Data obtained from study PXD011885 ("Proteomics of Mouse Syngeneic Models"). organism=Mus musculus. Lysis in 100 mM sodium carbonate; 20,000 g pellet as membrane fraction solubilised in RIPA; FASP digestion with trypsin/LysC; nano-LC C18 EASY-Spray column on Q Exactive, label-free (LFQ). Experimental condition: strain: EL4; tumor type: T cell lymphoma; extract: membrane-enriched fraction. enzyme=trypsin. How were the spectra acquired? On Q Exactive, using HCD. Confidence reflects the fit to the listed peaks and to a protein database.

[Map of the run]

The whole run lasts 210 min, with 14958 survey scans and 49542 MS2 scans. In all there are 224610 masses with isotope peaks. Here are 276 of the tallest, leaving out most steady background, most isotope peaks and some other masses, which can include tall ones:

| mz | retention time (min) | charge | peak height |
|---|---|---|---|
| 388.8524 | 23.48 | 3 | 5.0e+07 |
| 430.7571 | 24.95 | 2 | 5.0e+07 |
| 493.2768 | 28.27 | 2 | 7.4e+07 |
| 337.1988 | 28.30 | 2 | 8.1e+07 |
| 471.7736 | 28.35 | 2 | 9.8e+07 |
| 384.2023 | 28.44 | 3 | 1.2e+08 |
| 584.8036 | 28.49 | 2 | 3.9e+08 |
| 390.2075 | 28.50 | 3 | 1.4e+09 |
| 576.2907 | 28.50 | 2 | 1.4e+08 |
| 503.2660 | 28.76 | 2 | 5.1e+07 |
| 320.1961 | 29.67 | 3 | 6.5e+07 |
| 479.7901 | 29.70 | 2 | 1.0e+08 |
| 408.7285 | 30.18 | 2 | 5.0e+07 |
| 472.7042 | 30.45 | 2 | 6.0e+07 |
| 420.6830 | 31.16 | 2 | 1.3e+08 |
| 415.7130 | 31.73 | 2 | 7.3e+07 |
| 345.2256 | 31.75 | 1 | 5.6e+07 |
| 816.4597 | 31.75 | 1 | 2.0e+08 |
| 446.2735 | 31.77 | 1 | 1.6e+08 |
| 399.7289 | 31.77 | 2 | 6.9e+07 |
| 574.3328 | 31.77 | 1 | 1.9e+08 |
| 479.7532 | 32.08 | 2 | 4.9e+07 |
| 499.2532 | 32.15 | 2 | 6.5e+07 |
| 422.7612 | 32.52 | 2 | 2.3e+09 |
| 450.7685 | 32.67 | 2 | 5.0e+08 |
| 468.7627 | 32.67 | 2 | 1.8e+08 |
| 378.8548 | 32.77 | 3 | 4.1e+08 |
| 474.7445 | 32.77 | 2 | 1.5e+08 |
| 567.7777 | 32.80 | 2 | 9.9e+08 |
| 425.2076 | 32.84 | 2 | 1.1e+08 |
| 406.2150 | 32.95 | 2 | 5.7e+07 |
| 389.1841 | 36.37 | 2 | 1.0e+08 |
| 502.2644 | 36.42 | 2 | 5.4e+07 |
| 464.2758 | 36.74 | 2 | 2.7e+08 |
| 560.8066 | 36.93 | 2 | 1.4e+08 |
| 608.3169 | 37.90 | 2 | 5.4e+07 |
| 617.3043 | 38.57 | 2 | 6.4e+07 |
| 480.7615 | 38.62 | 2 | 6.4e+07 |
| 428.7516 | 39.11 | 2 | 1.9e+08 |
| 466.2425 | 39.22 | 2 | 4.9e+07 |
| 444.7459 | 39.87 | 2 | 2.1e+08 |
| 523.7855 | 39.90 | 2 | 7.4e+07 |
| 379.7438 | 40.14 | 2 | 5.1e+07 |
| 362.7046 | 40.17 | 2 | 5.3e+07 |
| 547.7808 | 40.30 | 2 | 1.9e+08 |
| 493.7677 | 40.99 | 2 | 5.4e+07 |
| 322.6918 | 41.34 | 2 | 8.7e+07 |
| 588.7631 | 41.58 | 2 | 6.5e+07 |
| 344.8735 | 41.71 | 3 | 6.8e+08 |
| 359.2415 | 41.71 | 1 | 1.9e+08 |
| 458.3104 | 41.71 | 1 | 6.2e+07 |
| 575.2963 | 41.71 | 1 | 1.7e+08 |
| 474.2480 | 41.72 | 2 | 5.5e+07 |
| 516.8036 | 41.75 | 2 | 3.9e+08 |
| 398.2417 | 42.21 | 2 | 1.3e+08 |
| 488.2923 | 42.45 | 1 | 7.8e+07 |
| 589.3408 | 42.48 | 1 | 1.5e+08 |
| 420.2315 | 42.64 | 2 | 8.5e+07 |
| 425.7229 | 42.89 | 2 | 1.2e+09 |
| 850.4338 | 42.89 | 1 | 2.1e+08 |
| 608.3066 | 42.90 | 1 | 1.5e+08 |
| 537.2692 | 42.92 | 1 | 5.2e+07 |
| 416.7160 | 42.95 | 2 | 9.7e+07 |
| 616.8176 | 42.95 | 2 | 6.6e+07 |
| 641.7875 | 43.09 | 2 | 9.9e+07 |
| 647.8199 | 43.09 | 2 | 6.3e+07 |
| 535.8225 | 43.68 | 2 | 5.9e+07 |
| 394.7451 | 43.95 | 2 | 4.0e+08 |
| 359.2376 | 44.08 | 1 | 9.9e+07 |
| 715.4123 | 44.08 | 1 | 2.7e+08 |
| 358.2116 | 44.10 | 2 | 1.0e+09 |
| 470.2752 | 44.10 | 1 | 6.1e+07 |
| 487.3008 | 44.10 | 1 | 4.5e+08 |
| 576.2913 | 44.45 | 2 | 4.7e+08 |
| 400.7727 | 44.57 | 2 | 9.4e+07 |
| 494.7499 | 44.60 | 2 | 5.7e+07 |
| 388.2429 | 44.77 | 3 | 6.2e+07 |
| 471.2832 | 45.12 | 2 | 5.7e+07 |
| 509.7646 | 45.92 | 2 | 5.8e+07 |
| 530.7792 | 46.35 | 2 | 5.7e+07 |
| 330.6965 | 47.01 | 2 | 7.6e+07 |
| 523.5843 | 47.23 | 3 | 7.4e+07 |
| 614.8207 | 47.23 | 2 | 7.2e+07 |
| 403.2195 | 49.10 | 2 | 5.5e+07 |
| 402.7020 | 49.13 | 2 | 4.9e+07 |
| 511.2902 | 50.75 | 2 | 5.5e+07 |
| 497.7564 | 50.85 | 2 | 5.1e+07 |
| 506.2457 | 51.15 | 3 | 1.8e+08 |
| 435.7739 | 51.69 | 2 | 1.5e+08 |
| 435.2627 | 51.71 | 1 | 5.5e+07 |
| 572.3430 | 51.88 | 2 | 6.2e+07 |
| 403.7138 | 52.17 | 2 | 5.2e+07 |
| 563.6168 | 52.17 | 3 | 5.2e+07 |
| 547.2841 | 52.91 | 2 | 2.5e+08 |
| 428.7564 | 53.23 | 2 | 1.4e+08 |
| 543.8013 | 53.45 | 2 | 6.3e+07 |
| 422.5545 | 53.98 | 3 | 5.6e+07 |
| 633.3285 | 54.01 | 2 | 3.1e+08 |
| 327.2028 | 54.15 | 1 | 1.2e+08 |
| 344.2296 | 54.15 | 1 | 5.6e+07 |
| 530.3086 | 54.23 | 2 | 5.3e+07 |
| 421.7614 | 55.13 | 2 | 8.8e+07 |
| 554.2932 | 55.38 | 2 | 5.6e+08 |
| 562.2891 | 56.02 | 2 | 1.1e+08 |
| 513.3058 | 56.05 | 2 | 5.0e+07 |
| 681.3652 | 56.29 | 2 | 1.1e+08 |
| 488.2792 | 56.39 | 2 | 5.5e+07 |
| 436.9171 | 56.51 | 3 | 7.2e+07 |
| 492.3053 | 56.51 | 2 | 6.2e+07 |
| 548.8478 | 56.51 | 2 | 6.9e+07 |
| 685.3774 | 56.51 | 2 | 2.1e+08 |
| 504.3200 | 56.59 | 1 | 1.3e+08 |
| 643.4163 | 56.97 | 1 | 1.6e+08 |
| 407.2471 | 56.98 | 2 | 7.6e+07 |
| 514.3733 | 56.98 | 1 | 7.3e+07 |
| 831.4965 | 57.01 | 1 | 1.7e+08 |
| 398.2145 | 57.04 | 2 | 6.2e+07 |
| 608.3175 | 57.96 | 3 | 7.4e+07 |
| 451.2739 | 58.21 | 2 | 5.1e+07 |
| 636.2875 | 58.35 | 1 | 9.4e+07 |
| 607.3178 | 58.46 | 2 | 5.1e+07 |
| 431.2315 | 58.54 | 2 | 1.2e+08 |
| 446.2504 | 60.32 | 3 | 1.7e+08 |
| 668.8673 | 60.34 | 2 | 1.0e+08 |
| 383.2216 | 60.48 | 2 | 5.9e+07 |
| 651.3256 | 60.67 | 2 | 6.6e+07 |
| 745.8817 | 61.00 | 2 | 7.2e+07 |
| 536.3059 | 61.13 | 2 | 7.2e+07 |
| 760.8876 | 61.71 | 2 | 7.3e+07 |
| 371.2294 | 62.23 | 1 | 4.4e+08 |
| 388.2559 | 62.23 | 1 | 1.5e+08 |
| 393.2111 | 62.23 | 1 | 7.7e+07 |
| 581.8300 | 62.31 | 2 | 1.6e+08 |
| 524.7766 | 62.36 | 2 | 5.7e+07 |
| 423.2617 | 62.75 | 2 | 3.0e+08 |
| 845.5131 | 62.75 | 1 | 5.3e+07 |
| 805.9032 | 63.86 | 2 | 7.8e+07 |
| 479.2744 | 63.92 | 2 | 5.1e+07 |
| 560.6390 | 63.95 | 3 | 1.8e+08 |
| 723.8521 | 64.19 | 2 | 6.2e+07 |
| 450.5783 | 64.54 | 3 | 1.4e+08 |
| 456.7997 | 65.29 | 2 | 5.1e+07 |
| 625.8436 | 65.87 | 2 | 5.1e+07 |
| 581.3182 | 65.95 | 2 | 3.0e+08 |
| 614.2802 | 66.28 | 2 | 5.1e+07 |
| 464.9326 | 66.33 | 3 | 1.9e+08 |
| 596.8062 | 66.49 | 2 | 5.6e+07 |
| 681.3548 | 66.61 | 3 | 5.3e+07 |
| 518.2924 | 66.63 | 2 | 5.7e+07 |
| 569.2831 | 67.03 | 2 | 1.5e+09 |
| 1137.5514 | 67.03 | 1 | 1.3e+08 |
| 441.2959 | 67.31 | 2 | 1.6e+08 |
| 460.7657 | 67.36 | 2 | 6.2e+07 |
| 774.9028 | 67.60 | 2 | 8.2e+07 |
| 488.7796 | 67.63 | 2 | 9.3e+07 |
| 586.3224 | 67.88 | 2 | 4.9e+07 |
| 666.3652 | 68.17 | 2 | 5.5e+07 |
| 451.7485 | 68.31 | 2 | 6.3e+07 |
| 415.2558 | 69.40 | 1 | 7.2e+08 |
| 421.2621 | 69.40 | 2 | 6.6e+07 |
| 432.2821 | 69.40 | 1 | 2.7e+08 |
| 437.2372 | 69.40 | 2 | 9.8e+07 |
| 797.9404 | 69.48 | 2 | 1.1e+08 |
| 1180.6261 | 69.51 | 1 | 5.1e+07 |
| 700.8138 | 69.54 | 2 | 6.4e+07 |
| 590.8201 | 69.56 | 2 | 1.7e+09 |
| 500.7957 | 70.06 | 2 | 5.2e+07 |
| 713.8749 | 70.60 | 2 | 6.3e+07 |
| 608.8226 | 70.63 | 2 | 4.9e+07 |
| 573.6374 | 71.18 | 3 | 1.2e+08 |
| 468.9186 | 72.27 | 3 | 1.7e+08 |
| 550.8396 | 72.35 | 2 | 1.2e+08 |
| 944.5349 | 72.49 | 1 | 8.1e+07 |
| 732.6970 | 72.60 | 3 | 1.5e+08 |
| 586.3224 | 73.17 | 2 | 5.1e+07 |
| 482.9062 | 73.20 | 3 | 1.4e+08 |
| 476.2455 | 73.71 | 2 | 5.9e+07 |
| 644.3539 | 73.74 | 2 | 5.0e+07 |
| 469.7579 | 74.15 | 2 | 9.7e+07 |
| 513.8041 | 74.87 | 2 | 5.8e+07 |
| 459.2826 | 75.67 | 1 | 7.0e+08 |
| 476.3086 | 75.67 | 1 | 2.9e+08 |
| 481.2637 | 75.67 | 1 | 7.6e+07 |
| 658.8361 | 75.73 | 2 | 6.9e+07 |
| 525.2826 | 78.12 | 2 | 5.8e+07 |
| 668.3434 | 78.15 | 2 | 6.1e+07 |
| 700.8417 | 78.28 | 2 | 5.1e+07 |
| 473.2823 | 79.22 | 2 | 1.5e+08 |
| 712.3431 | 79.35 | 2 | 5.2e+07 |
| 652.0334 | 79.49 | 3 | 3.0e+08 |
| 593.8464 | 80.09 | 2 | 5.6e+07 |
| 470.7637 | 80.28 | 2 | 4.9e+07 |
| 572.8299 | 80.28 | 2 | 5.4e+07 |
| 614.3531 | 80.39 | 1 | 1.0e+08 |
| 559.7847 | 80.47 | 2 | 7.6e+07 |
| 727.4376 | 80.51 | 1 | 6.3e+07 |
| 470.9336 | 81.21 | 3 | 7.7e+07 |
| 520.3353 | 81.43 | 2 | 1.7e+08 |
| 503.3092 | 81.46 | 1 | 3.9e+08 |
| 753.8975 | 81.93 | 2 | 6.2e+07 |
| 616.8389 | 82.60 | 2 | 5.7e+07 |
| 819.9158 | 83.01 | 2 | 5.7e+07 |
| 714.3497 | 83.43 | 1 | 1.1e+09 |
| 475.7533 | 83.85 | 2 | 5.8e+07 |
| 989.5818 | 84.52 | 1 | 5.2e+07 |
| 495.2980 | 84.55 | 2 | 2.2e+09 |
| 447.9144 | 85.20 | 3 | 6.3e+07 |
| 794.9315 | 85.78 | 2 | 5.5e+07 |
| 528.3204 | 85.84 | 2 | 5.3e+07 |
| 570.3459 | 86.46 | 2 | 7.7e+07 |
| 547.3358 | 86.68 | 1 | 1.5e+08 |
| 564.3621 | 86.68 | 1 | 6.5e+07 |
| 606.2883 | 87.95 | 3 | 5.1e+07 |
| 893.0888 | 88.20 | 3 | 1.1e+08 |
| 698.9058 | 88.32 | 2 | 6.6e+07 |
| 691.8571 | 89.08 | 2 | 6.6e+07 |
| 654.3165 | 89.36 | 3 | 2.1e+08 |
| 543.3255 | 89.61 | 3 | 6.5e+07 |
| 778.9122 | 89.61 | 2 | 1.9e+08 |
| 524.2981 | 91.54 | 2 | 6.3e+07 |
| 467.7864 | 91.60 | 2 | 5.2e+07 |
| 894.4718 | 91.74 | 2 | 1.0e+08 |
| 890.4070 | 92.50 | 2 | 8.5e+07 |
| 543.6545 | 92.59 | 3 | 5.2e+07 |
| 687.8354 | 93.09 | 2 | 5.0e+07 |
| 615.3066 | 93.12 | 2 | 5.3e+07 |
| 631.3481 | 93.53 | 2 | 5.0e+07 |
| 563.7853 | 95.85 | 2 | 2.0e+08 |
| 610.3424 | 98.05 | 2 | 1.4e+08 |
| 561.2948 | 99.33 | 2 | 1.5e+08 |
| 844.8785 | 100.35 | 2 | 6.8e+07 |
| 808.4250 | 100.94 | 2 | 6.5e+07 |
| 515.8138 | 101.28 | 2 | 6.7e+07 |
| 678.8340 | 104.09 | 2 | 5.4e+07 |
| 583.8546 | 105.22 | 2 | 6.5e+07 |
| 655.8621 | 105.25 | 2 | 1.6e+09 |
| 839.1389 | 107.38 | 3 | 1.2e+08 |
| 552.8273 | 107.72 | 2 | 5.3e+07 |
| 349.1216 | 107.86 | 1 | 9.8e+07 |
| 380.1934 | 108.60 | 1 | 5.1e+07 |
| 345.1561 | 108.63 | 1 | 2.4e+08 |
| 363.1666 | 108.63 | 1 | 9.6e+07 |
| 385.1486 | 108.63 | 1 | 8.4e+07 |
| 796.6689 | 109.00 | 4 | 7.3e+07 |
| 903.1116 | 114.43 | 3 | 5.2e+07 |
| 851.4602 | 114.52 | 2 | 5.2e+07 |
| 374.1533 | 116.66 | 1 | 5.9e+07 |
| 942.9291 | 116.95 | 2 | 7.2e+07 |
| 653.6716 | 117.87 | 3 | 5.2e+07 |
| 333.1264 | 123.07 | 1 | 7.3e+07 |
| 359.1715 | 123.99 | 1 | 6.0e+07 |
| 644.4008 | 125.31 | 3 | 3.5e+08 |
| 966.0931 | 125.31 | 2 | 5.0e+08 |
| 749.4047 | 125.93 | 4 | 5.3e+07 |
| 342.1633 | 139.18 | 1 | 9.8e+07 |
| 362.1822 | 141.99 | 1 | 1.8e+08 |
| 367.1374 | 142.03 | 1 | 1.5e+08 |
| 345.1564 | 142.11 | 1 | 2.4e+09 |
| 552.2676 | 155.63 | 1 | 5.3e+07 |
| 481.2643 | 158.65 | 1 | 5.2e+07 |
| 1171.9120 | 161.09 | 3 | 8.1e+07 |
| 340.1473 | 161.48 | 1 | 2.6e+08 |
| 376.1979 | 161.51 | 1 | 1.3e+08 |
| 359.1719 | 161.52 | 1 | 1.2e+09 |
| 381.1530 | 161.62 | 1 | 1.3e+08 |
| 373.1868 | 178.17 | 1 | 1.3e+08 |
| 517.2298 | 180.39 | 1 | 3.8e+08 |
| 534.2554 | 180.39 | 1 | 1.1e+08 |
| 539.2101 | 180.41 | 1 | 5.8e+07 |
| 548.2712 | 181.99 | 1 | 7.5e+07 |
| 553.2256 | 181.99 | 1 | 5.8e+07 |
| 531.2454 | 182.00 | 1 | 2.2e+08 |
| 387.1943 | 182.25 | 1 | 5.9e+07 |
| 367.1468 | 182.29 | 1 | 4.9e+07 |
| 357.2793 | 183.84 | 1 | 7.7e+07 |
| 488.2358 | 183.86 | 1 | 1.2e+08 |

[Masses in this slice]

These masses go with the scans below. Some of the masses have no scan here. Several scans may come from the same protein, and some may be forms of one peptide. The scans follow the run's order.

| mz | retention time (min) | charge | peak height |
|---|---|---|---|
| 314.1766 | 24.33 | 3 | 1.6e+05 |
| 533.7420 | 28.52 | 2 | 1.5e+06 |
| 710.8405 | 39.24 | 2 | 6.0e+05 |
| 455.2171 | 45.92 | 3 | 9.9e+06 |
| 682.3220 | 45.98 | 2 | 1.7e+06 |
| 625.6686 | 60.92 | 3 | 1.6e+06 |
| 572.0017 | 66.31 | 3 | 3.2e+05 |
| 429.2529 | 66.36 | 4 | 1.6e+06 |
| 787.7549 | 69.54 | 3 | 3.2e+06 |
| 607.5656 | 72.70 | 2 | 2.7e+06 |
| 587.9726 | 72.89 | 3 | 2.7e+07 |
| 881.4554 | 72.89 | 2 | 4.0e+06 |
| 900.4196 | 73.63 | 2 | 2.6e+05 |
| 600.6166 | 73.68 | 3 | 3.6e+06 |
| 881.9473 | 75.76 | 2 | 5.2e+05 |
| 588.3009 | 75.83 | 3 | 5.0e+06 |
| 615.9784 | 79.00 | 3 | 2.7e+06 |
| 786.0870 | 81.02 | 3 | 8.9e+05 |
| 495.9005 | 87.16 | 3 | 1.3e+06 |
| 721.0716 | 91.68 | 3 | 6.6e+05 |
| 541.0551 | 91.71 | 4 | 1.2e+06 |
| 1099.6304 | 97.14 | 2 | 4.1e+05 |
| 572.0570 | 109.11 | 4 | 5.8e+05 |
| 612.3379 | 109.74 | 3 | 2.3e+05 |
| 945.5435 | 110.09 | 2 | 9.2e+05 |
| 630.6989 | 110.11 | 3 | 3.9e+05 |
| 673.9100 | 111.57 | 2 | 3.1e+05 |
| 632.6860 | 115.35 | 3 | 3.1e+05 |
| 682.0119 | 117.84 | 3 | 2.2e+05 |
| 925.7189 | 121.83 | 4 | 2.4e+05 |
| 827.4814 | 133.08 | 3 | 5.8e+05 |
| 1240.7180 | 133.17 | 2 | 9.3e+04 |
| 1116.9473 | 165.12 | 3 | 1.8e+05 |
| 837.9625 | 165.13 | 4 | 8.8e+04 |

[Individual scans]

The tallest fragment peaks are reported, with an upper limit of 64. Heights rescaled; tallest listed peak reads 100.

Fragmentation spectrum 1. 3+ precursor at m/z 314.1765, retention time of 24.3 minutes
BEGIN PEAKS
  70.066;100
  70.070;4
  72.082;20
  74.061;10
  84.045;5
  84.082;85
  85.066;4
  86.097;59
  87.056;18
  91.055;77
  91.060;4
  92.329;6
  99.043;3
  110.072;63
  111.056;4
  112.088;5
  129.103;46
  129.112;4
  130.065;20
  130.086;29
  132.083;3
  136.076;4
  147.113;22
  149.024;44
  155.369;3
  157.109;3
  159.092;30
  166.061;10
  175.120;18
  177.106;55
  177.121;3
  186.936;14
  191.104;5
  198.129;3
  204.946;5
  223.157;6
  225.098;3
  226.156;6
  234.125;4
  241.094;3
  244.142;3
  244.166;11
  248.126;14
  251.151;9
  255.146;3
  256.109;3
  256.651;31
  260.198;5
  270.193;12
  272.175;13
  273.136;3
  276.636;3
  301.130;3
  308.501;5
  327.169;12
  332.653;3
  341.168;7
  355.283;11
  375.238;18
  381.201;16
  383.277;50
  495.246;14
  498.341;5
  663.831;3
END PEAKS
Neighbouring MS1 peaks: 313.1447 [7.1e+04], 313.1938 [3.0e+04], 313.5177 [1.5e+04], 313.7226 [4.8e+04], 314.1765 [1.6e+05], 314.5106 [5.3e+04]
Identified fragments:
74.061	y1++
84.082	Imm-K-NH3
86.097	Imm-L/I
87.056	Imm-N
110.072	Imm-H
112.088	Imm-R-NH3
129.103	y1-H2O
129.112	a1
130.086	y1-NH3
147.113	y1
159.092	Imm-W
191.104	b3++
244.142	b2
248.126	b4++
260.198	y2
308.501	parent-NH3+++
332.653	b5-NH3++
341.168	b5++
381.201	b3
495.246	b4
Potential peptides:
1. RSHNWLK [0.99]
Source protein: DNA ligase 1 (Lig1, P37913)

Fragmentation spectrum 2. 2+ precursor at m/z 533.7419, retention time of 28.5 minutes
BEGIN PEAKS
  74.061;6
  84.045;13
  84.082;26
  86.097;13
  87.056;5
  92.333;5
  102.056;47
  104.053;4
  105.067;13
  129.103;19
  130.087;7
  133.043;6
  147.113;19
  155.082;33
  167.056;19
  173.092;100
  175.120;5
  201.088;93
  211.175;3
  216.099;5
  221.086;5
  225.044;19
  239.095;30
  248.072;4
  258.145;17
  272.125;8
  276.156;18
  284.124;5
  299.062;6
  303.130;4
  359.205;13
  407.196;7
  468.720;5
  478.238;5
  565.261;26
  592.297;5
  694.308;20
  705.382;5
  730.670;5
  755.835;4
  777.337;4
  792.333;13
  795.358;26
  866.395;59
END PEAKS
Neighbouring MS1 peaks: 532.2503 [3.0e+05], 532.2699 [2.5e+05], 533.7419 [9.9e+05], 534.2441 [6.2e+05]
Identified fragments:
74.061	Imm-T
84.045	Imm-E-H2O
84.082	Imm-K-NH3
102.056	Imm-E
104.053	Imm-M
129.103	y1-H2O
130.087	y1-NH3
147.113	y1
173.092	a2
201.088	b2
258.145	y2-H2O
272.125	b3
276.156	y2
407.196	y3
478.238	y4
565.261	y5
694.308	y6
777.337	y7-H2O
795.358	y7
866.395	y8
Potential peptides:
1. AEATESAMEK [0.99]
Source protein: Heterogeneous nuclear ribonucleoproteins A2/B1 (Hnrnpa2b1, A0ABA7IW04)

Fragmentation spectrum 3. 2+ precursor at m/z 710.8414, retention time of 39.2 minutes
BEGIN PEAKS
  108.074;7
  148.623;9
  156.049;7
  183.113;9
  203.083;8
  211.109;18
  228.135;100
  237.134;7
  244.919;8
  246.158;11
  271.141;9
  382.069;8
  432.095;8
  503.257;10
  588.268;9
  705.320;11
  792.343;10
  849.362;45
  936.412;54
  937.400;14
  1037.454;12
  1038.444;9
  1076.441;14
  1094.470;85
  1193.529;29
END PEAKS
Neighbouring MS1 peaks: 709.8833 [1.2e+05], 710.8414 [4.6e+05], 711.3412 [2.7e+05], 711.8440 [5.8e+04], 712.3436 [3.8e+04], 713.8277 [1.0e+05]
Identified fragments:
211.109	b2-NH3
228.135	b2
246.158	y2
271.141	internal NVG
503.257	y4
588.268	y12-H2O++
705.320	y6
792.343	y7
849.362	y8
936.412	y9
1037.454	y10
1076.441	y11-H2O
1094.470	y11
1193.529	y12
Potential peptides:
1. LNVGTSGSSDQEAR [0.99]
Source protein: Serine protease HTRA2, mitochondrial (Htra2, Q9JIY5)

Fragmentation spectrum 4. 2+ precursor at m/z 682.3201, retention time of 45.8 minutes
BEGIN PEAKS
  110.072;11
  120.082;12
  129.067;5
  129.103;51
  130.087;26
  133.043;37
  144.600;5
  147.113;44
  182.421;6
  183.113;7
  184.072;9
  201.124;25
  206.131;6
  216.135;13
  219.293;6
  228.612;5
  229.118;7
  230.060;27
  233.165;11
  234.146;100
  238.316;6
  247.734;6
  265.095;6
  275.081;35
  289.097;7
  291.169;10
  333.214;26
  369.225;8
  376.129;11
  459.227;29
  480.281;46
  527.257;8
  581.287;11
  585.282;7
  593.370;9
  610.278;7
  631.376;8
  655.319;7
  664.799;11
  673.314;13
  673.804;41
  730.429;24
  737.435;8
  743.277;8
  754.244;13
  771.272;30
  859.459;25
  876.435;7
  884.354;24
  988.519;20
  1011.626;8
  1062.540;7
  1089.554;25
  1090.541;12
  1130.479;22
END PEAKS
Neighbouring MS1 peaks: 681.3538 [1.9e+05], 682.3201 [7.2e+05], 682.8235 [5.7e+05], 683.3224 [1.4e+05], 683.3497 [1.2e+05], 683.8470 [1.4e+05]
Identified fragments:
110.072	Imm-H
120.082	Imm-F
129.103	y1-H2O
130.087	y1-NH3
133.043	a1
147.113	y1
216.135	y2-H2O
234.146	y2
275.081	b2
333.214	y3
376.129	b3
480.281	y4
527.257	internal EHIF
593.370	y5
673.314	parent-H2O++
673.804	parent-NH3++
730.429	y6
743.277	a6
754.244	b6-NH3
771.272	b6
859.459	y7
884.354	b7
988.519	y8
1089.554	y9
1130.479	b9
Potential peptides:
1. C(cam)NTEEHIFVSK [0.99]
Source protein: Lysosome-associated membrane glycoprotein 1 (Lamp1, P11438)

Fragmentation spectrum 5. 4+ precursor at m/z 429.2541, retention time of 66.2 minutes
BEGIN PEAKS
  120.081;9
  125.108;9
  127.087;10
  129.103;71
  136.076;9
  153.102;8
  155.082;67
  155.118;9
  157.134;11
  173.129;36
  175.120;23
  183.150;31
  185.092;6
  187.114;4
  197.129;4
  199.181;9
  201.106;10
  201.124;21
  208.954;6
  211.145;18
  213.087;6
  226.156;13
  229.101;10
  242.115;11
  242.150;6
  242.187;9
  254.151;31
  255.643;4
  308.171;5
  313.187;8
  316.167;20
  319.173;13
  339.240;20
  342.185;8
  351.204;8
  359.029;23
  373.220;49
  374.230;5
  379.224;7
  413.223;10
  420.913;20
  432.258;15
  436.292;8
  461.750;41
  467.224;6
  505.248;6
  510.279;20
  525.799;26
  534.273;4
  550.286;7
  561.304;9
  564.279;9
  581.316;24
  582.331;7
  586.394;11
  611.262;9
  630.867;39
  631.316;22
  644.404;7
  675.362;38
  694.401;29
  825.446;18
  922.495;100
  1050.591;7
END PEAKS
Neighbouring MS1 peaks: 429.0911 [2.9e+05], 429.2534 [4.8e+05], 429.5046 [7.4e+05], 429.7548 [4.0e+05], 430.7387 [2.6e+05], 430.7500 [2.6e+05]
Identified fragments:
127.087	internal PG-CO
155.082	internal PG
173.129	a2
175.120	y1
183.150	internal PL-CO
185.092	internal SP
187.114	y3++
197.129	internal VP
201.106	internal PM-CO
201.124	b2
211.145	internal PL
226.156	internal KP
229.101	internal PM
242.115	internal SPG
242.187	internal LK
254.151	internal PGV
255.643	y4++
308.171	y8+++
316.167	internal MLA
339.240	internal PLK
342.185	internal PML
351.204	internal PGVP
373.220	y3
379.224	y14++++
413.223	y7++
420.913	y11+++
436.292	internal PLKP
461.750	y8++
510.279	y4
525.799	y9++
581.316	y5
630.867	y11++
694.401	y6
825.446	y7
922.495	y8
1050.591	y9
Potential peptides:
1. LSPGVPLKPMLAHPTR [0.99]
Source protein: DNA ligase 1 (Lig1, P37913)

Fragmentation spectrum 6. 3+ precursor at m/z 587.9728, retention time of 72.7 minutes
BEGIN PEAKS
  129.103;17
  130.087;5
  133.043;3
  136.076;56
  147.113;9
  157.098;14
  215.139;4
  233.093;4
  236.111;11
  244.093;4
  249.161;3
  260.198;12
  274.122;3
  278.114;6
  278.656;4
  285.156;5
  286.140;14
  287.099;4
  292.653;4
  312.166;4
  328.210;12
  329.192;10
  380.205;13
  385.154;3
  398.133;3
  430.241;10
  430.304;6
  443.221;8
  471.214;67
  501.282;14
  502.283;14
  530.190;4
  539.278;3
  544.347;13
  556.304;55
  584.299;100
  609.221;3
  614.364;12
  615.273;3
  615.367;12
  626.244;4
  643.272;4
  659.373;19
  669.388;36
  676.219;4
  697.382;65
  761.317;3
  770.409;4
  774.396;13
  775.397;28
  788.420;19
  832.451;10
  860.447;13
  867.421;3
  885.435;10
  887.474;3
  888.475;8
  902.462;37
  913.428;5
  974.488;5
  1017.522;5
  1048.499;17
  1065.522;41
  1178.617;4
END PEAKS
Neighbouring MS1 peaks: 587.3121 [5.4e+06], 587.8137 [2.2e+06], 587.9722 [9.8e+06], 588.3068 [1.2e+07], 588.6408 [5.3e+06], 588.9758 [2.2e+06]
Identified fragments:
129.103	y1-H2O
130.087	y1-NH3
133.043	Imm-C(cam)
136.076	Imm-Y
147.113	y1
236.111	b4++
244.093	internal NE
260.198	y2
274.122	internal C(cam)I
278.114	internal YN
285.156	internal NGI
287.099	internal DNG
292.653	b5++
430.304	y4
443.221	y8-NH3++
471.214	b4
544.347	y5
556.304	a5
584.299	b5
659.373	y6
669.388	a6
697.382	b6
770.409	y7-H2O
788.420	y7
832.451	a7
860.447	b7
885.435	y8-NH3
902.462	y8
974.488	b8
1048.499	y9-NH3
1065.522	y9
1178.617	y10
Potential peptides:
1. RGPC(cam)IIYNEDNGIIK [0.99]
Source protein: Large ribosomal subunit protein uL4 (Rpl4, Q9D8E6)
Further peaks fit a co-eluting peptide: GVEIC(cam)IATPGR (2+), giving b2 157.098, b3 286.140, y3 329.192, y4 430.241, y5 501.282, y6 614.364, y7 774.396, y8 887.474

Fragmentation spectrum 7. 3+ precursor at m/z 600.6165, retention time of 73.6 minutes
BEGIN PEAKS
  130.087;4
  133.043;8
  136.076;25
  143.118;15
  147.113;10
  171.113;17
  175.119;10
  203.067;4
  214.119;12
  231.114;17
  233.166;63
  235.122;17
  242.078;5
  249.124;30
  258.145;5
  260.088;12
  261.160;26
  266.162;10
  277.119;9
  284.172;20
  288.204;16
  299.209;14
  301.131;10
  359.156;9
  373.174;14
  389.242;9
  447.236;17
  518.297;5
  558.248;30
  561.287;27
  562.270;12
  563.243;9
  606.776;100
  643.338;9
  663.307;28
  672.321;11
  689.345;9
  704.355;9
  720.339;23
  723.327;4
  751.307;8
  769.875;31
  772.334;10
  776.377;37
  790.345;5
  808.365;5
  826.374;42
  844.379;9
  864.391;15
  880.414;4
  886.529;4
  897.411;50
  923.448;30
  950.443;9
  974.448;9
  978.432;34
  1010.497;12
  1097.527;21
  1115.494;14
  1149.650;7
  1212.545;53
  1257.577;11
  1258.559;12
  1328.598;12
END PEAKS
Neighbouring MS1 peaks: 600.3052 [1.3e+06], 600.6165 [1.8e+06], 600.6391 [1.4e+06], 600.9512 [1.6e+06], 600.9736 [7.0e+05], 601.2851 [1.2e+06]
Identified fragments:
130.087	y1-NH3
133.043	Imm-C(cam)
136.076	Imm-Y
143.118	a2
147.113	y1
171.113	b2
242.078	internal GSD-H2O
258.145	b3
260.088	internal GSD
266.162	y2-H2O
284.172	y2
359.156	internal GSDV
373.174	b4
447.236	y3
663.307	y5
772.334	b8-H2O
790.345	b8
808.365	y6-H2O
826.374	y6
897.411	y7
1010.497	y8
1097.527	y9
1328.598	y11
Potential peptides:
1. LGSDVAC(cam)SLAYTDYHK [0.99]
Source protein: 2-hydroxyacyl-CoA lyase 2 (Ilvbl, Q8BU33)
Further peaks fit a co-eluting peptide: IFVGGIPHNC(cam)GETELR (3+), giving y1 175.119, b2 261.160, y2 288.204, y4 518.297, y6 704.355, y7 864.391, y8 978.432, y9 1115.494, y10 1212.545

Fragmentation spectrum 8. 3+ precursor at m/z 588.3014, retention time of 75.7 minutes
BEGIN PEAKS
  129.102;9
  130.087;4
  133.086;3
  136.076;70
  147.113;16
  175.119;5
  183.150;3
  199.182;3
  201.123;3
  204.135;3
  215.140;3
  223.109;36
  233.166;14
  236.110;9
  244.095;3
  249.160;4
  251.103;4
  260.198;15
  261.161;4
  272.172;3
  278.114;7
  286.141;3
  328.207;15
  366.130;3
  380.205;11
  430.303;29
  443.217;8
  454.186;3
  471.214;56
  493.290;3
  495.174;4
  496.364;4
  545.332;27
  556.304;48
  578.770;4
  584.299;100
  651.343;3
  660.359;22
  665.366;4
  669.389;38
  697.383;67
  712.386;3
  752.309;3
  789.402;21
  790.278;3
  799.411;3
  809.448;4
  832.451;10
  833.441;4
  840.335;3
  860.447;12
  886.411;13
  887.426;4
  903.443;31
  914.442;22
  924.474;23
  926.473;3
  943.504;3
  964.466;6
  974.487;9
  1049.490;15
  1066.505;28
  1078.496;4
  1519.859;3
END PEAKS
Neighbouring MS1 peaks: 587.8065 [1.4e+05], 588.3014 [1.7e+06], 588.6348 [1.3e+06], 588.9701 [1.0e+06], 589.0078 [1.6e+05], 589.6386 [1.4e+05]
Relative to scan 6, the neutral mass is about 0.99 Da heavier. Shared peaks include scan 6's b4++, b5, b6, b7, b8, y1, y2 and y4. Moved by the same mass: scan 6's y5 to 545.332, y6 to 660.359, y7 to 789.402, y8 to 903.443, y9 to 1066.505.
Identified fragments:
129.102	y1-H2O
130.087	y1-NH3
136.076	Imm-Y
147.113	y1
236.110	b4++
244.095	internal NE
260.198	y2
278.114	internal YN
286.141	internal N(deam)GI
430.303	y4
443.217	y8-H2O++
454.186	b4-NH3
471.214	b4
545.332	y5
556.304	a5
584.299	b5
660.359	y6
669.389	a6
697.383	b6
789.402	y7
832.451	a7
860.447	b7
886.411	y8-NH3
903.443	y8
974.487	b8
1049.490	y9-NH3
1066.505	y9
Potential peptides:
1. RGPC(cam)IIYNEDN(deam)GIIK [0.99]
Source protein: Large ribosomal subunit protein uL4 (Rpl4, Q9D8E6)

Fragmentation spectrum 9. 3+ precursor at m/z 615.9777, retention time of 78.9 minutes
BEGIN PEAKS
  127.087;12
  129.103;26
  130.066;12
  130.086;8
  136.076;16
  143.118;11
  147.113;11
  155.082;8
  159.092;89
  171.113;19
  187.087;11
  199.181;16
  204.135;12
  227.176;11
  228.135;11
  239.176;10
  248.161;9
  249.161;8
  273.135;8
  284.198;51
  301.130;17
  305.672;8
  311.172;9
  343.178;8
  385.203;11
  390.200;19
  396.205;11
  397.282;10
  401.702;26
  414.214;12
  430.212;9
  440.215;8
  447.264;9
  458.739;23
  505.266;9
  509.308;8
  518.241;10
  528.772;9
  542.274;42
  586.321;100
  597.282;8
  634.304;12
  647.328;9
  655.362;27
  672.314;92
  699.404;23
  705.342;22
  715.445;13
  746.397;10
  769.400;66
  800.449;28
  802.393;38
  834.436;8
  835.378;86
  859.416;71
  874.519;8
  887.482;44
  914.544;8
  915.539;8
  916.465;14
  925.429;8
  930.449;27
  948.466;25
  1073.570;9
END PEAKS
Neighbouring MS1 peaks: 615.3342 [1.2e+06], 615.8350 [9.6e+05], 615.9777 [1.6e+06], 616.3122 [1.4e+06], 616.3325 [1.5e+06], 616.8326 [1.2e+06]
Identified fragments:
129.103	y1-H2O
130.086	y1-NH3
136.076	Imm-Y
147.113	y1
248.161	y2
273.135	a2
301.130	b2
385.203	b6++
396.205	b3-H2O
401.702	y7++
414.214	b3
430.212	y8++
458.739	b7++
505.266	y4
542.274	b4
634.304	y5
655.362	b5
705.342	y6
769.400	b6
802.393	y7
859.416	y8
916.465	b7
930.449	y9
Potential peptides:
1. HYLQLNFAGPAEQETK [0.75]

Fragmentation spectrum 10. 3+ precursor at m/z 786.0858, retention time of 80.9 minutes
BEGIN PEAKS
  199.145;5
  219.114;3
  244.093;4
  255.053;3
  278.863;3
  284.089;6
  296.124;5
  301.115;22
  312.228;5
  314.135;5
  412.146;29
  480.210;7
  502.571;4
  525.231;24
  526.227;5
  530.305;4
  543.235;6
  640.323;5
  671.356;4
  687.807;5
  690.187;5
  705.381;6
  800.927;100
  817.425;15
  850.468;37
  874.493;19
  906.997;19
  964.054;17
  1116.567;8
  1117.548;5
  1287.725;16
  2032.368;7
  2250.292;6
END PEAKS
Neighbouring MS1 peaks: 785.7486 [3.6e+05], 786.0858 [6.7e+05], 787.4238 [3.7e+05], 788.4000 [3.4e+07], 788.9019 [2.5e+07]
Identified fragments:
244.093	internal DQ
284.089	b3-H2O
296.124	internal PSE-H2O
301.115	internal GDQ
314.135	internal PSE
412.146	b4-H2O
525.231	b5-H2O
543.235	b5
800.927	y15++
850.468	y16++
874.493	y8
906.997	y17++
1287.725	y12
Potential peptides:
1. EGDQLIVPSEPTKSPESVTLTK with an M+1 precursor [0.60]
Source protein: DNA ligase 1 (Lig1, P37913), if the peptide is right

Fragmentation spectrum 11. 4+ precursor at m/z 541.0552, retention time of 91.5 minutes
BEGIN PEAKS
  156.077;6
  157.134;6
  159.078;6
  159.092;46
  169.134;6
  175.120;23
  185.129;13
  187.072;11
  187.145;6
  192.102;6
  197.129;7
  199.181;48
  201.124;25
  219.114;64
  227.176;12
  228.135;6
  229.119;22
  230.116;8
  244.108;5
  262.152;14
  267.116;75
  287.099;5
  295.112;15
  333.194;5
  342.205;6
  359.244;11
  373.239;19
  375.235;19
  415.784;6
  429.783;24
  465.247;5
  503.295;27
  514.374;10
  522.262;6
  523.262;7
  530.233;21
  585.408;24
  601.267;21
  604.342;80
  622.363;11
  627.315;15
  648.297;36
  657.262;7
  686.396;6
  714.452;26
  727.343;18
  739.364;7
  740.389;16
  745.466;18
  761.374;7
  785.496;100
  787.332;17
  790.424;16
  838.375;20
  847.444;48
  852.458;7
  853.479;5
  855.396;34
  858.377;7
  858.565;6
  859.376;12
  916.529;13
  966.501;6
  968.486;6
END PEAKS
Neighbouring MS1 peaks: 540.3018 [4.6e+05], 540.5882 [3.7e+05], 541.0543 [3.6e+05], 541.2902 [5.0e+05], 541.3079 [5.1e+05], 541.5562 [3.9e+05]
Identified fragments:
159.092	Imm-W
175.120	y1
262.152	y2
287.099	internal GND
373.239	b7++
375.235	y3
429.783	b8++
503.295	y4
604.342	y5
622.363	b12++
686.396	b14++
745.466	b7
790.424	y6
847.444	y7
858.565	b8
Potential peptides:
1. HKVPVIALVGNDAGWTQISR [0.99]
Source protein: 2-hydroxyacyl-CoA lyase 2 (Ilvbl, Q8BU33)
Further peaks fit a co-eluting peptide: LLQDFFNGK (2+), giving b2 227.176, y4 465.247, y6 727.343, y7 855.396, y8 968.486

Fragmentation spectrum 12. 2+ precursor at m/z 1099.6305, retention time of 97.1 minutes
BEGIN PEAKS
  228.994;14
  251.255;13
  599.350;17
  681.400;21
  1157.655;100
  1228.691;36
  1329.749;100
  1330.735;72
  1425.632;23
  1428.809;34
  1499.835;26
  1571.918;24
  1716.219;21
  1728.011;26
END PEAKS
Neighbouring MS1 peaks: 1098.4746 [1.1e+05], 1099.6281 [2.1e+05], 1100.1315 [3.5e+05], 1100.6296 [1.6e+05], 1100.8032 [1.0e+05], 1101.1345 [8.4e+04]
Identified fragments:
681.400	b8-H2O
1157.655	y12
1228.691	y13
1329.749	y14
1428.809	y15
1499.835	y16
Potential peptides:
1. LTGTVGVAAVTAGPGLTNTVTAVK [0.60]
Source protein: 2-hydroxyacyl-CoA lyase 2 (Ilvbl, Q8BU33), if the peptide is right

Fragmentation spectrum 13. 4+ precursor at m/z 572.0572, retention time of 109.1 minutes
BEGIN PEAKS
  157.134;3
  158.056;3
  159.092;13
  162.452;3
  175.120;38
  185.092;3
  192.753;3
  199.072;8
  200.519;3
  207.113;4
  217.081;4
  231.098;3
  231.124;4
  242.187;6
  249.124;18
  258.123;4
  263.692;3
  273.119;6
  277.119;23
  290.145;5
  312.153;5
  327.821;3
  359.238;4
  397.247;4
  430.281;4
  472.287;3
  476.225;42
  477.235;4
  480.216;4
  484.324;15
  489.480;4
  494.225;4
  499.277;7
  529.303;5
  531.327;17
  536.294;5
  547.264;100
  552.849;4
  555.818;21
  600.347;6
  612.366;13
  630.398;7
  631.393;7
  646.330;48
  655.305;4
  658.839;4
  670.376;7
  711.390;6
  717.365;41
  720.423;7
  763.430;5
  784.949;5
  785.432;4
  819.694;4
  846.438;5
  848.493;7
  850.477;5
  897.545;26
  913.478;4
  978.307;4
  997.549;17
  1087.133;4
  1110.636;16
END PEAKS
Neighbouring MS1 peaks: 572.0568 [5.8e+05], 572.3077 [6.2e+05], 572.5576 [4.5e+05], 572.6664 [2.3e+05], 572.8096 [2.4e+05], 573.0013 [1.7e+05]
Identified fragments:
159.092	Imm-W
175.120	y1
185.092	internal PS
199.072	internal DT-H2O
217.081	internal DT
231.098	internal TE
242.187	b2
258.123	internal AW
273.119	y2-NH3
290.145	y2
476.225	y3
499.277	b9++
547.264	y4
555.818	b10++
612.366	b11++
646.330	y5
711.390	b13-H2O++
717.365	y6
850.477	b8
997.549	b9
1110.636	b10
Potential peptides:
1. IKHPSVTSFILDTEAVAWDR [0.99]
Source protein: DNA ligase 1 (Lig1, P37913)

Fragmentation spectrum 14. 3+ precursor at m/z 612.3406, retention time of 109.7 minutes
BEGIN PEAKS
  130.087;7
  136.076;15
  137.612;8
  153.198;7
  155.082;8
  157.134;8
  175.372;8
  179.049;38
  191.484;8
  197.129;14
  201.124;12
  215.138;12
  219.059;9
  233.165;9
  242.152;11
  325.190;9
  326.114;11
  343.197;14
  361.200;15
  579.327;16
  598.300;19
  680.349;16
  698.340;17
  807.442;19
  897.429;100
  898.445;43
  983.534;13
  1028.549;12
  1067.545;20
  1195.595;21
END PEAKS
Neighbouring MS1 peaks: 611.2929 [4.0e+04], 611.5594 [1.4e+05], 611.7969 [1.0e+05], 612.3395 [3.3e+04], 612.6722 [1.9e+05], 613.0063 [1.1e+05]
Identified fragments:
197.129	internal LT-H2O
215.138	internal LT
242.152	b3
325.190	b4-H2O
343.197	b4
361.200	y2
598.300	y12++
698.340	y5
897.429	y8
1067.545	y10
1195.595	y12
Potential peptides:
1. AGLTLALGAGLGAAAEHWR [0.90]
Source protein: Endonuclease G, mitochondrial (Endog, O08600)

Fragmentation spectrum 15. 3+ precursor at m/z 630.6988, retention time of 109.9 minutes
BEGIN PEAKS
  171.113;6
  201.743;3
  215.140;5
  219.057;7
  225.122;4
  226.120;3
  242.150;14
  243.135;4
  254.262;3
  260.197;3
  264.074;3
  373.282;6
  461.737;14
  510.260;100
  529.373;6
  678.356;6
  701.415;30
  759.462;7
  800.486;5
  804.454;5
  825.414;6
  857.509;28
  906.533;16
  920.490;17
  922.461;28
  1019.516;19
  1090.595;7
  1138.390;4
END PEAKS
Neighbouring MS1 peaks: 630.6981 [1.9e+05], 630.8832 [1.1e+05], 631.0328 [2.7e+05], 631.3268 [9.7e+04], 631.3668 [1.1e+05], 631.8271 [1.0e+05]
Identified fragments:
171.113	b2
260.197	y2
373.282	y3
529.373	y5
678.356	b7
701.415	y7
800.486	y8
857.509	y9
920.490	b9
1090.595	b11
Potential peptides:
1. LGPPQQGLELGVGDGVLLK [0.99]
Source protein: DNA ligase 1 (Lig1, P37913)

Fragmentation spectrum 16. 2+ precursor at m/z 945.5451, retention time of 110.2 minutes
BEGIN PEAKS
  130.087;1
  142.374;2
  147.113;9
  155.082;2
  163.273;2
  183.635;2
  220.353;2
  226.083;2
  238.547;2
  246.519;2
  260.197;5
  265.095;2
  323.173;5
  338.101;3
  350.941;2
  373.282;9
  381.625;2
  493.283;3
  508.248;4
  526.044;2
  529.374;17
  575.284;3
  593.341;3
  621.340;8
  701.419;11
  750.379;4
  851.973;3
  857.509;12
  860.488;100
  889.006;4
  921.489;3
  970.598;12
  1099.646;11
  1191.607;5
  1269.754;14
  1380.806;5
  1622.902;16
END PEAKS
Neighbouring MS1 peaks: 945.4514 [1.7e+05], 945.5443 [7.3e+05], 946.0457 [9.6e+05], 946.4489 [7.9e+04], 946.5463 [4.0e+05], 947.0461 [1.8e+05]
Same neutral mass as scan 15, in a different charge state and at about the same time. The peaks in common include that scan's y2, y3, y5, y7 and y9.
Identified fragments:
130.087	y1-NH3
147.113	y1
155.082	internal GP
260.197	y2
323.173	internal PPQ
373.282	y3
493.283	b5
529.374	y5
593.341	a6
621.340	b6
701.419	y7
851.973	y17-NH3++
857.509	y9
860.488	y17++
889.006	y18++
970.598	y10
1099.646	y11
1269.754	y13
1622.902	y16
Potential peptides:
1. LGPPQQGLELGVGDGVLLK [0.99]
Source protein: DNA ligase 1 (Lig1, P37913)

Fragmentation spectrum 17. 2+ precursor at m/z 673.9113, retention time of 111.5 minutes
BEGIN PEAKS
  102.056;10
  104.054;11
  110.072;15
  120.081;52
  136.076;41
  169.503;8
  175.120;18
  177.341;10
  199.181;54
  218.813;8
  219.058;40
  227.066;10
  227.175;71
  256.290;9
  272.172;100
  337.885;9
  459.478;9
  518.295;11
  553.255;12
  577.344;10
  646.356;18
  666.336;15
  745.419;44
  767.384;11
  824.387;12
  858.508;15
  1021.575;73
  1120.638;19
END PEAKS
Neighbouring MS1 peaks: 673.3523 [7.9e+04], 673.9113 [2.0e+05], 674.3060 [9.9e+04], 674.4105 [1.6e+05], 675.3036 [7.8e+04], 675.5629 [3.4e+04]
Identified fragments:
102.056	Imm-E
136.076	Imm-Y
175.120	y1
199.181	a2
227.175	b2
518.295	y4
646.356	y5
745.419	y6
858.508	y7
1021.575	y8
1120.638	y9
Potential peptides:
1. ILVYLVQEITR [0.99]
Source protein: V-type proton ATPase 116 kDa subunit a 2 (Atp6v0a2, P15920)

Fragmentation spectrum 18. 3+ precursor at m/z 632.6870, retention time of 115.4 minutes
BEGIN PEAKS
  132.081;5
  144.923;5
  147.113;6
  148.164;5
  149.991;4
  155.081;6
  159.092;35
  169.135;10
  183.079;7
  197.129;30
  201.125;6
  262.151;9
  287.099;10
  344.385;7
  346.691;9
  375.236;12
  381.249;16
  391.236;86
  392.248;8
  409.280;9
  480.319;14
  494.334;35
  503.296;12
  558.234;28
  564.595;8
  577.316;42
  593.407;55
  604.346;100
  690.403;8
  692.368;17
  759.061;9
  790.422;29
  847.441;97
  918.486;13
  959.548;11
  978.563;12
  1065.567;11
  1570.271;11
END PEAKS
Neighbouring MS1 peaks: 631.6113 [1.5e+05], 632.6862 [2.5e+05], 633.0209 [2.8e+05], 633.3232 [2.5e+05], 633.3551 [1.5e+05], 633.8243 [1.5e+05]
Relative to scan 11, this peptide measures about 265.15 Da lighter. Shared peaks include that scan's y2, y3, y4, y5, y6 and y7. Moved by the same mass: that scan's b7 to 480.319 (b5 here), b8 to 593.407 (b6 here).
Identified fragments:
159.092	Imm-W
169.135	a2
197.129	b2
201.125	internal IS
262.151	y2
287.099	internal GND
375.236	y3
381.249	internal PVIA
409.280	b4
480.319	b5
494.334	internal PVIAL
503.296	y4
593.407	b6
604.346	y5
790.422	y6
847.441	y7
918.486	y8
978.563	b10
Potential peptides:
1. VPVIALVGNDAGWTQISR [0.99]
Source protein: 2-hydroxyacyl-CoA lyase 2 (Ilvbl, Q8BU33)

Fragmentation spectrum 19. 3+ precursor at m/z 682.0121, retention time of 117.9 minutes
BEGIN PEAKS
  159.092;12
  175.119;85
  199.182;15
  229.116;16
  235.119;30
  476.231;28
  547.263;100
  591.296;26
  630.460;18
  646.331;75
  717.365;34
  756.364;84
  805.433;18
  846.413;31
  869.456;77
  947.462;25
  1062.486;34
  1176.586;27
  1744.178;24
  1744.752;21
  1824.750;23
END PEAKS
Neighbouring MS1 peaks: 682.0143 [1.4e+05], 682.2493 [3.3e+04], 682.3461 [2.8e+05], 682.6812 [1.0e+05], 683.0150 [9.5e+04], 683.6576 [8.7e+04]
Relative to scan 13, the neutral mass is about 241.19 Da lighter. Recurring here: scan 13's y1, y3, y4, y5 and y6. Shifted by that mass: scan 13's b9 to 756.364 (b7 here), b10 to 869.456 (b8 here).
Identified fragments:
159.092	Imm-W
175.119	y1
235.119	b2
476.231	y3
547.263	y4
591.296	b6-H2O
646.331	y5
717.365	y6
756.364	b7
846.413	y7
869.456	b8
947.462	y8
1062.486	y9
Potential peptides:
1. HPSVTSFILDTEAVAWDR [0.99]
Source protein: DNA ligase 1 (Lig1, P37913)

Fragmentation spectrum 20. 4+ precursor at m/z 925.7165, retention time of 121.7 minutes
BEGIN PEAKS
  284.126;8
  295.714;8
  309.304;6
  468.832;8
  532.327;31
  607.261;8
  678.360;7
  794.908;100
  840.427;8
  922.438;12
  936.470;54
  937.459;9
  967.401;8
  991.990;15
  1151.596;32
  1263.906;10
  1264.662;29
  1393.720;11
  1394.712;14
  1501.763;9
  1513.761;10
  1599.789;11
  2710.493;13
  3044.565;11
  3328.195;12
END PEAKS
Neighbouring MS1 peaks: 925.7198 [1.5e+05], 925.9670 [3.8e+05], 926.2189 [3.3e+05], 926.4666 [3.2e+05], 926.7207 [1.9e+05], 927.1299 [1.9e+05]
Identified fragments:
284.126	internal PGE
532.327	y4
794.908	y14++
936.470	y17++
991.990	b17++
1394.712	y12
Potential peptides:
1. LNLLQSHPQEVMYFQPGEPPGPVEDDHIPFLR [0.60]
Source protein: Glutaminyl-peptide cyclotransferase-like protein (Qpctl, Q8BH73), if the peptide is right

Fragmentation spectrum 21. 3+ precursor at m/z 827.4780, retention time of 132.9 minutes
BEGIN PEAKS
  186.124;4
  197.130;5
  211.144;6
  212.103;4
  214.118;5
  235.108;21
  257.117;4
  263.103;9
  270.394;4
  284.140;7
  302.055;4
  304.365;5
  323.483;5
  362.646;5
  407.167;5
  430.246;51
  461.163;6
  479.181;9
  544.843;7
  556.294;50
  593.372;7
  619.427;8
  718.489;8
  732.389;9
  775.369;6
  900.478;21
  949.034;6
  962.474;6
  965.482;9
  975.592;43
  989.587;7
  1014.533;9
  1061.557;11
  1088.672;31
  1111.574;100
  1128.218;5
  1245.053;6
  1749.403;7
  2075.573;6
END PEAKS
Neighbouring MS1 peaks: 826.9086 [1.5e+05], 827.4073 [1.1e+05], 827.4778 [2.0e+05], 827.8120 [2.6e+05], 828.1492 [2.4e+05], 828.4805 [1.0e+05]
Identified fragments:
197.130	b2
211.144	internal PL
212.103	internal PGG
556.294	y13++
619.427	b6
718.489	b7
732.389	y8
900.478	y10
975.592	b10
1014.533	y12
1088.672	b11
1111.574	y13
Potential peptides:
1. VPLLPVVAADLPALPGGPAGGTGELAK [0.90]
Source protein: Endonuclease G, mitochondrial (Endog, O08600)

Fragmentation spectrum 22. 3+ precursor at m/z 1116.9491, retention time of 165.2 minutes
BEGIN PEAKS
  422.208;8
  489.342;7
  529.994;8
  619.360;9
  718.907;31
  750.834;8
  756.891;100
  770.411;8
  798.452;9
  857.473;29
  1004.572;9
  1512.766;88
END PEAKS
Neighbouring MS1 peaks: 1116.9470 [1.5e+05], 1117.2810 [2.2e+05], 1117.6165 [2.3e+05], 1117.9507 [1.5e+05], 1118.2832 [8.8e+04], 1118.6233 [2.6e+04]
Identified fragments:
756.891	y15++
857.473	y9
1512.766	y15
Potential peptides:
1. LGLAEQSVLAALAQAVSLTPPGQEFPTAVVDAGK [0.60]
Source protein: a variant or close relative of DNA ligase 1 (Lig1, P37913), if the peptide is right

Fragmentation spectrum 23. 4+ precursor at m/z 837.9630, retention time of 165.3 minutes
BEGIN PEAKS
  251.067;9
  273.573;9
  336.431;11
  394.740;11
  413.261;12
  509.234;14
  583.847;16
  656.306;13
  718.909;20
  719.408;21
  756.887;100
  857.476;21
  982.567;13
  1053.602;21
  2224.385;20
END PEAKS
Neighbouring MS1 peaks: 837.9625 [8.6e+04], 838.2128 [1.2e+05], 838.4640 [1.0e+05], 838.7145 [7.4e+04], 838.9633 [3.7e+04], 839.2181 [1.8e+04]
Identified fragments:
509.234	internal PPGQE
656.306	internal PPGQEF
756.887	y15++
857.476	y9
982.567	b10
1053.602	b11
Potential peptides:
1. LGLAEQSVLAALAQAVSLTPPGQEFPTAVVDAGK [0.60]
Source protein: a variant or close relative of DNA ligase 1 (Lig1, P37913), if the peptide is right

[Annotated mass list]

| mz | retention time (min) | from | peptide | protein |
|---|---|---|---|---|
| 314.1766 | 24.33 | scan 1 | RSHNWLK | Lig1 |
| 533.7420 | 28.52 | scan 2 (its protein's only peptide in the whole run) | AEATESAMEK | Hnrnpa2b1 (rests on one peptide) |
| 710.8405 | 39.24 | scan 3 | LNVGTSGSSDQEAR | Htra2 |
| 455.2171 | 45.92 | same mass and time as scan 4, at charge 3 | C(cam)NTEEHIFVSK | Lamp1 |
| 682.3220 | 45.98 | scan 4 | C(cam)NTEEHIFVSK | Lamp1 |
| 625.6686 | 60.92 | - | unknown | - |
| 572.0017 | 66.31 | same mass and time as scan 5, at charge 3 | LSPGVPLKPMLAHPTR | Lig1 |
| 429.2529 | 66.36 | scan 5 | LSPGVPLKPMLAHPTR | Lig1 |
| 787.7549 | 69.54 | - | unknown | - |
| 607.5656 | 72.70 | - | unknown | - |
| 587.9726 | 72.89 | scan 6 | RGPC(cam)IIYNEDNGIIK | Rpl4 |
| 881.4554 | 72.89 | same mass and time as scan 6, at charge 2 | RGPC(cam)IIYNEDNGIIK | Rpl4 |
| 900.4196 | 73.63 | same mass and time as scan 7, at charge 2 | LGSDVAC(cam)SLAYTDYHK | Ilvbl |
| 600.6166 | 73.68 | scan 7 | LGSDVAC(cam)SLAYTDYHK | Ilvbl |
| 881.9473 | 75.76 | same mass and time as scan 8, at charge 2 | RGPC(cam)IIYNEDN(deam)GIIK | Rpl4 |
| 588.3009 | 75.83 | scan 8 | RGPC(cam)IIYNEDN(deam)GIIK | Rpl4 |
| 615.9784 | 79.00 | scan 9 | HYLQLNFAGPAEQETK (uncertain) | - |
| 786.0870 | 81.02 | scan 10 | EGDQLIVPSEPTKSPESVTLTK with an M+1 precursor (uncertain) | Lig1, if the peptide is right |
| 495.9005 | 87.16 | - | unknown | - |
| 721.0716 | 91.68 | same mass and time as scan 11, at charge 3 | HKVPVIALVGNDAGWTQISR | Ilvbl |
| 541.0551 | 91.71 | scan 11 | HKVPVIALVGNDAGWTQISR | Ilvbl |
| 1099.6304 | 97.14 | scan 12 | LTGTVGVAAVTAGPGLTNTVTAVK (uncertain) | Ilvbl, if the peptide is right |
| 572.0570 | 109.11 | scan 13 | IKHPSVTSFILDTEAVAWDR | Lig1 |
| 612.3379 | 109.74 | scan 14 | AGLTLALGAGLGAAAEHWR | Endog |
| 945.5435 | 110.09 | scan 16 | LGPPQQGLELGVGDGVLLK | Lig1 |
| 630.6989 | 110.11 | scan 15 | LGPPQQGLELGVGDGVLLK | Lig1 |
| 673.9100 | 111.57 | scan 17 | ILVYLVQEITR | Atp6v0a2 |
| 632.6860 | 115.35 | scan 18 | VPVIALVGNDAGWTQISR | Ilvbl |
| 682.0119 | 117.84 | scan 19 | HPSVTSFILDTEAVAWDR | Lig1 |
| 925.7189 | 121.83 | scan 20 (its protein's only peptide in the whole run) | LNLLQSHPQEVMYFQPGEPPGPVEDDHIPFLR (uncertain) | Qpctl, if the peptide is right (rests on one peptide) |
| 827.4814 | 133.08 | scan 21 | VPLLPVVAADLPALPGGPAGGTGELAK | Endog |
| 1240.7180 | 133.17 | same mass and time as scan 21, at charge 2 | VPLLPVVAADLPALPGGPAGGTGELAK | Endog |
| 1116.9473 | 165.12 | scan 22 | LGLAEQSVLAALAQAVSLTPPGQEFPTAVVDAGK (uncertain) | a variant or close relative of Lig1, if the peptide is right |
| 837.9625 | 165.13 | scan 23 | LGLAEQSVLAALAQAVSLTPPGQEFPTAVVDAGK (uncertain) | a variant or close relative of Lig1, if the peptide is right |

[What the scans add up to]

- Scans 1, 5, 13, 15, 16 and 19: 5 peptides of DNA ligase 1 (Lig1, P37913). These scans cover residues 336-354, 532-547, 606-625 and 736-742 of its 916 residues. Scans 10, 22 and 23 may belong here too.
- Scans 7, 11 and 18: 3 peptides of 2-hydroxyacyl-CoA lyase 2 (Ilvbl, Q8BU33). These scans cover residues 537-556 and 562-577 of its 632 residues. Scan 12 may belong here too.
- Scans 14 and 21: 2 peptides of Endonuclease G, mitochondrial (Endog, O08600). These scans cover residues 6-24 and 37-63 of its 294 residues.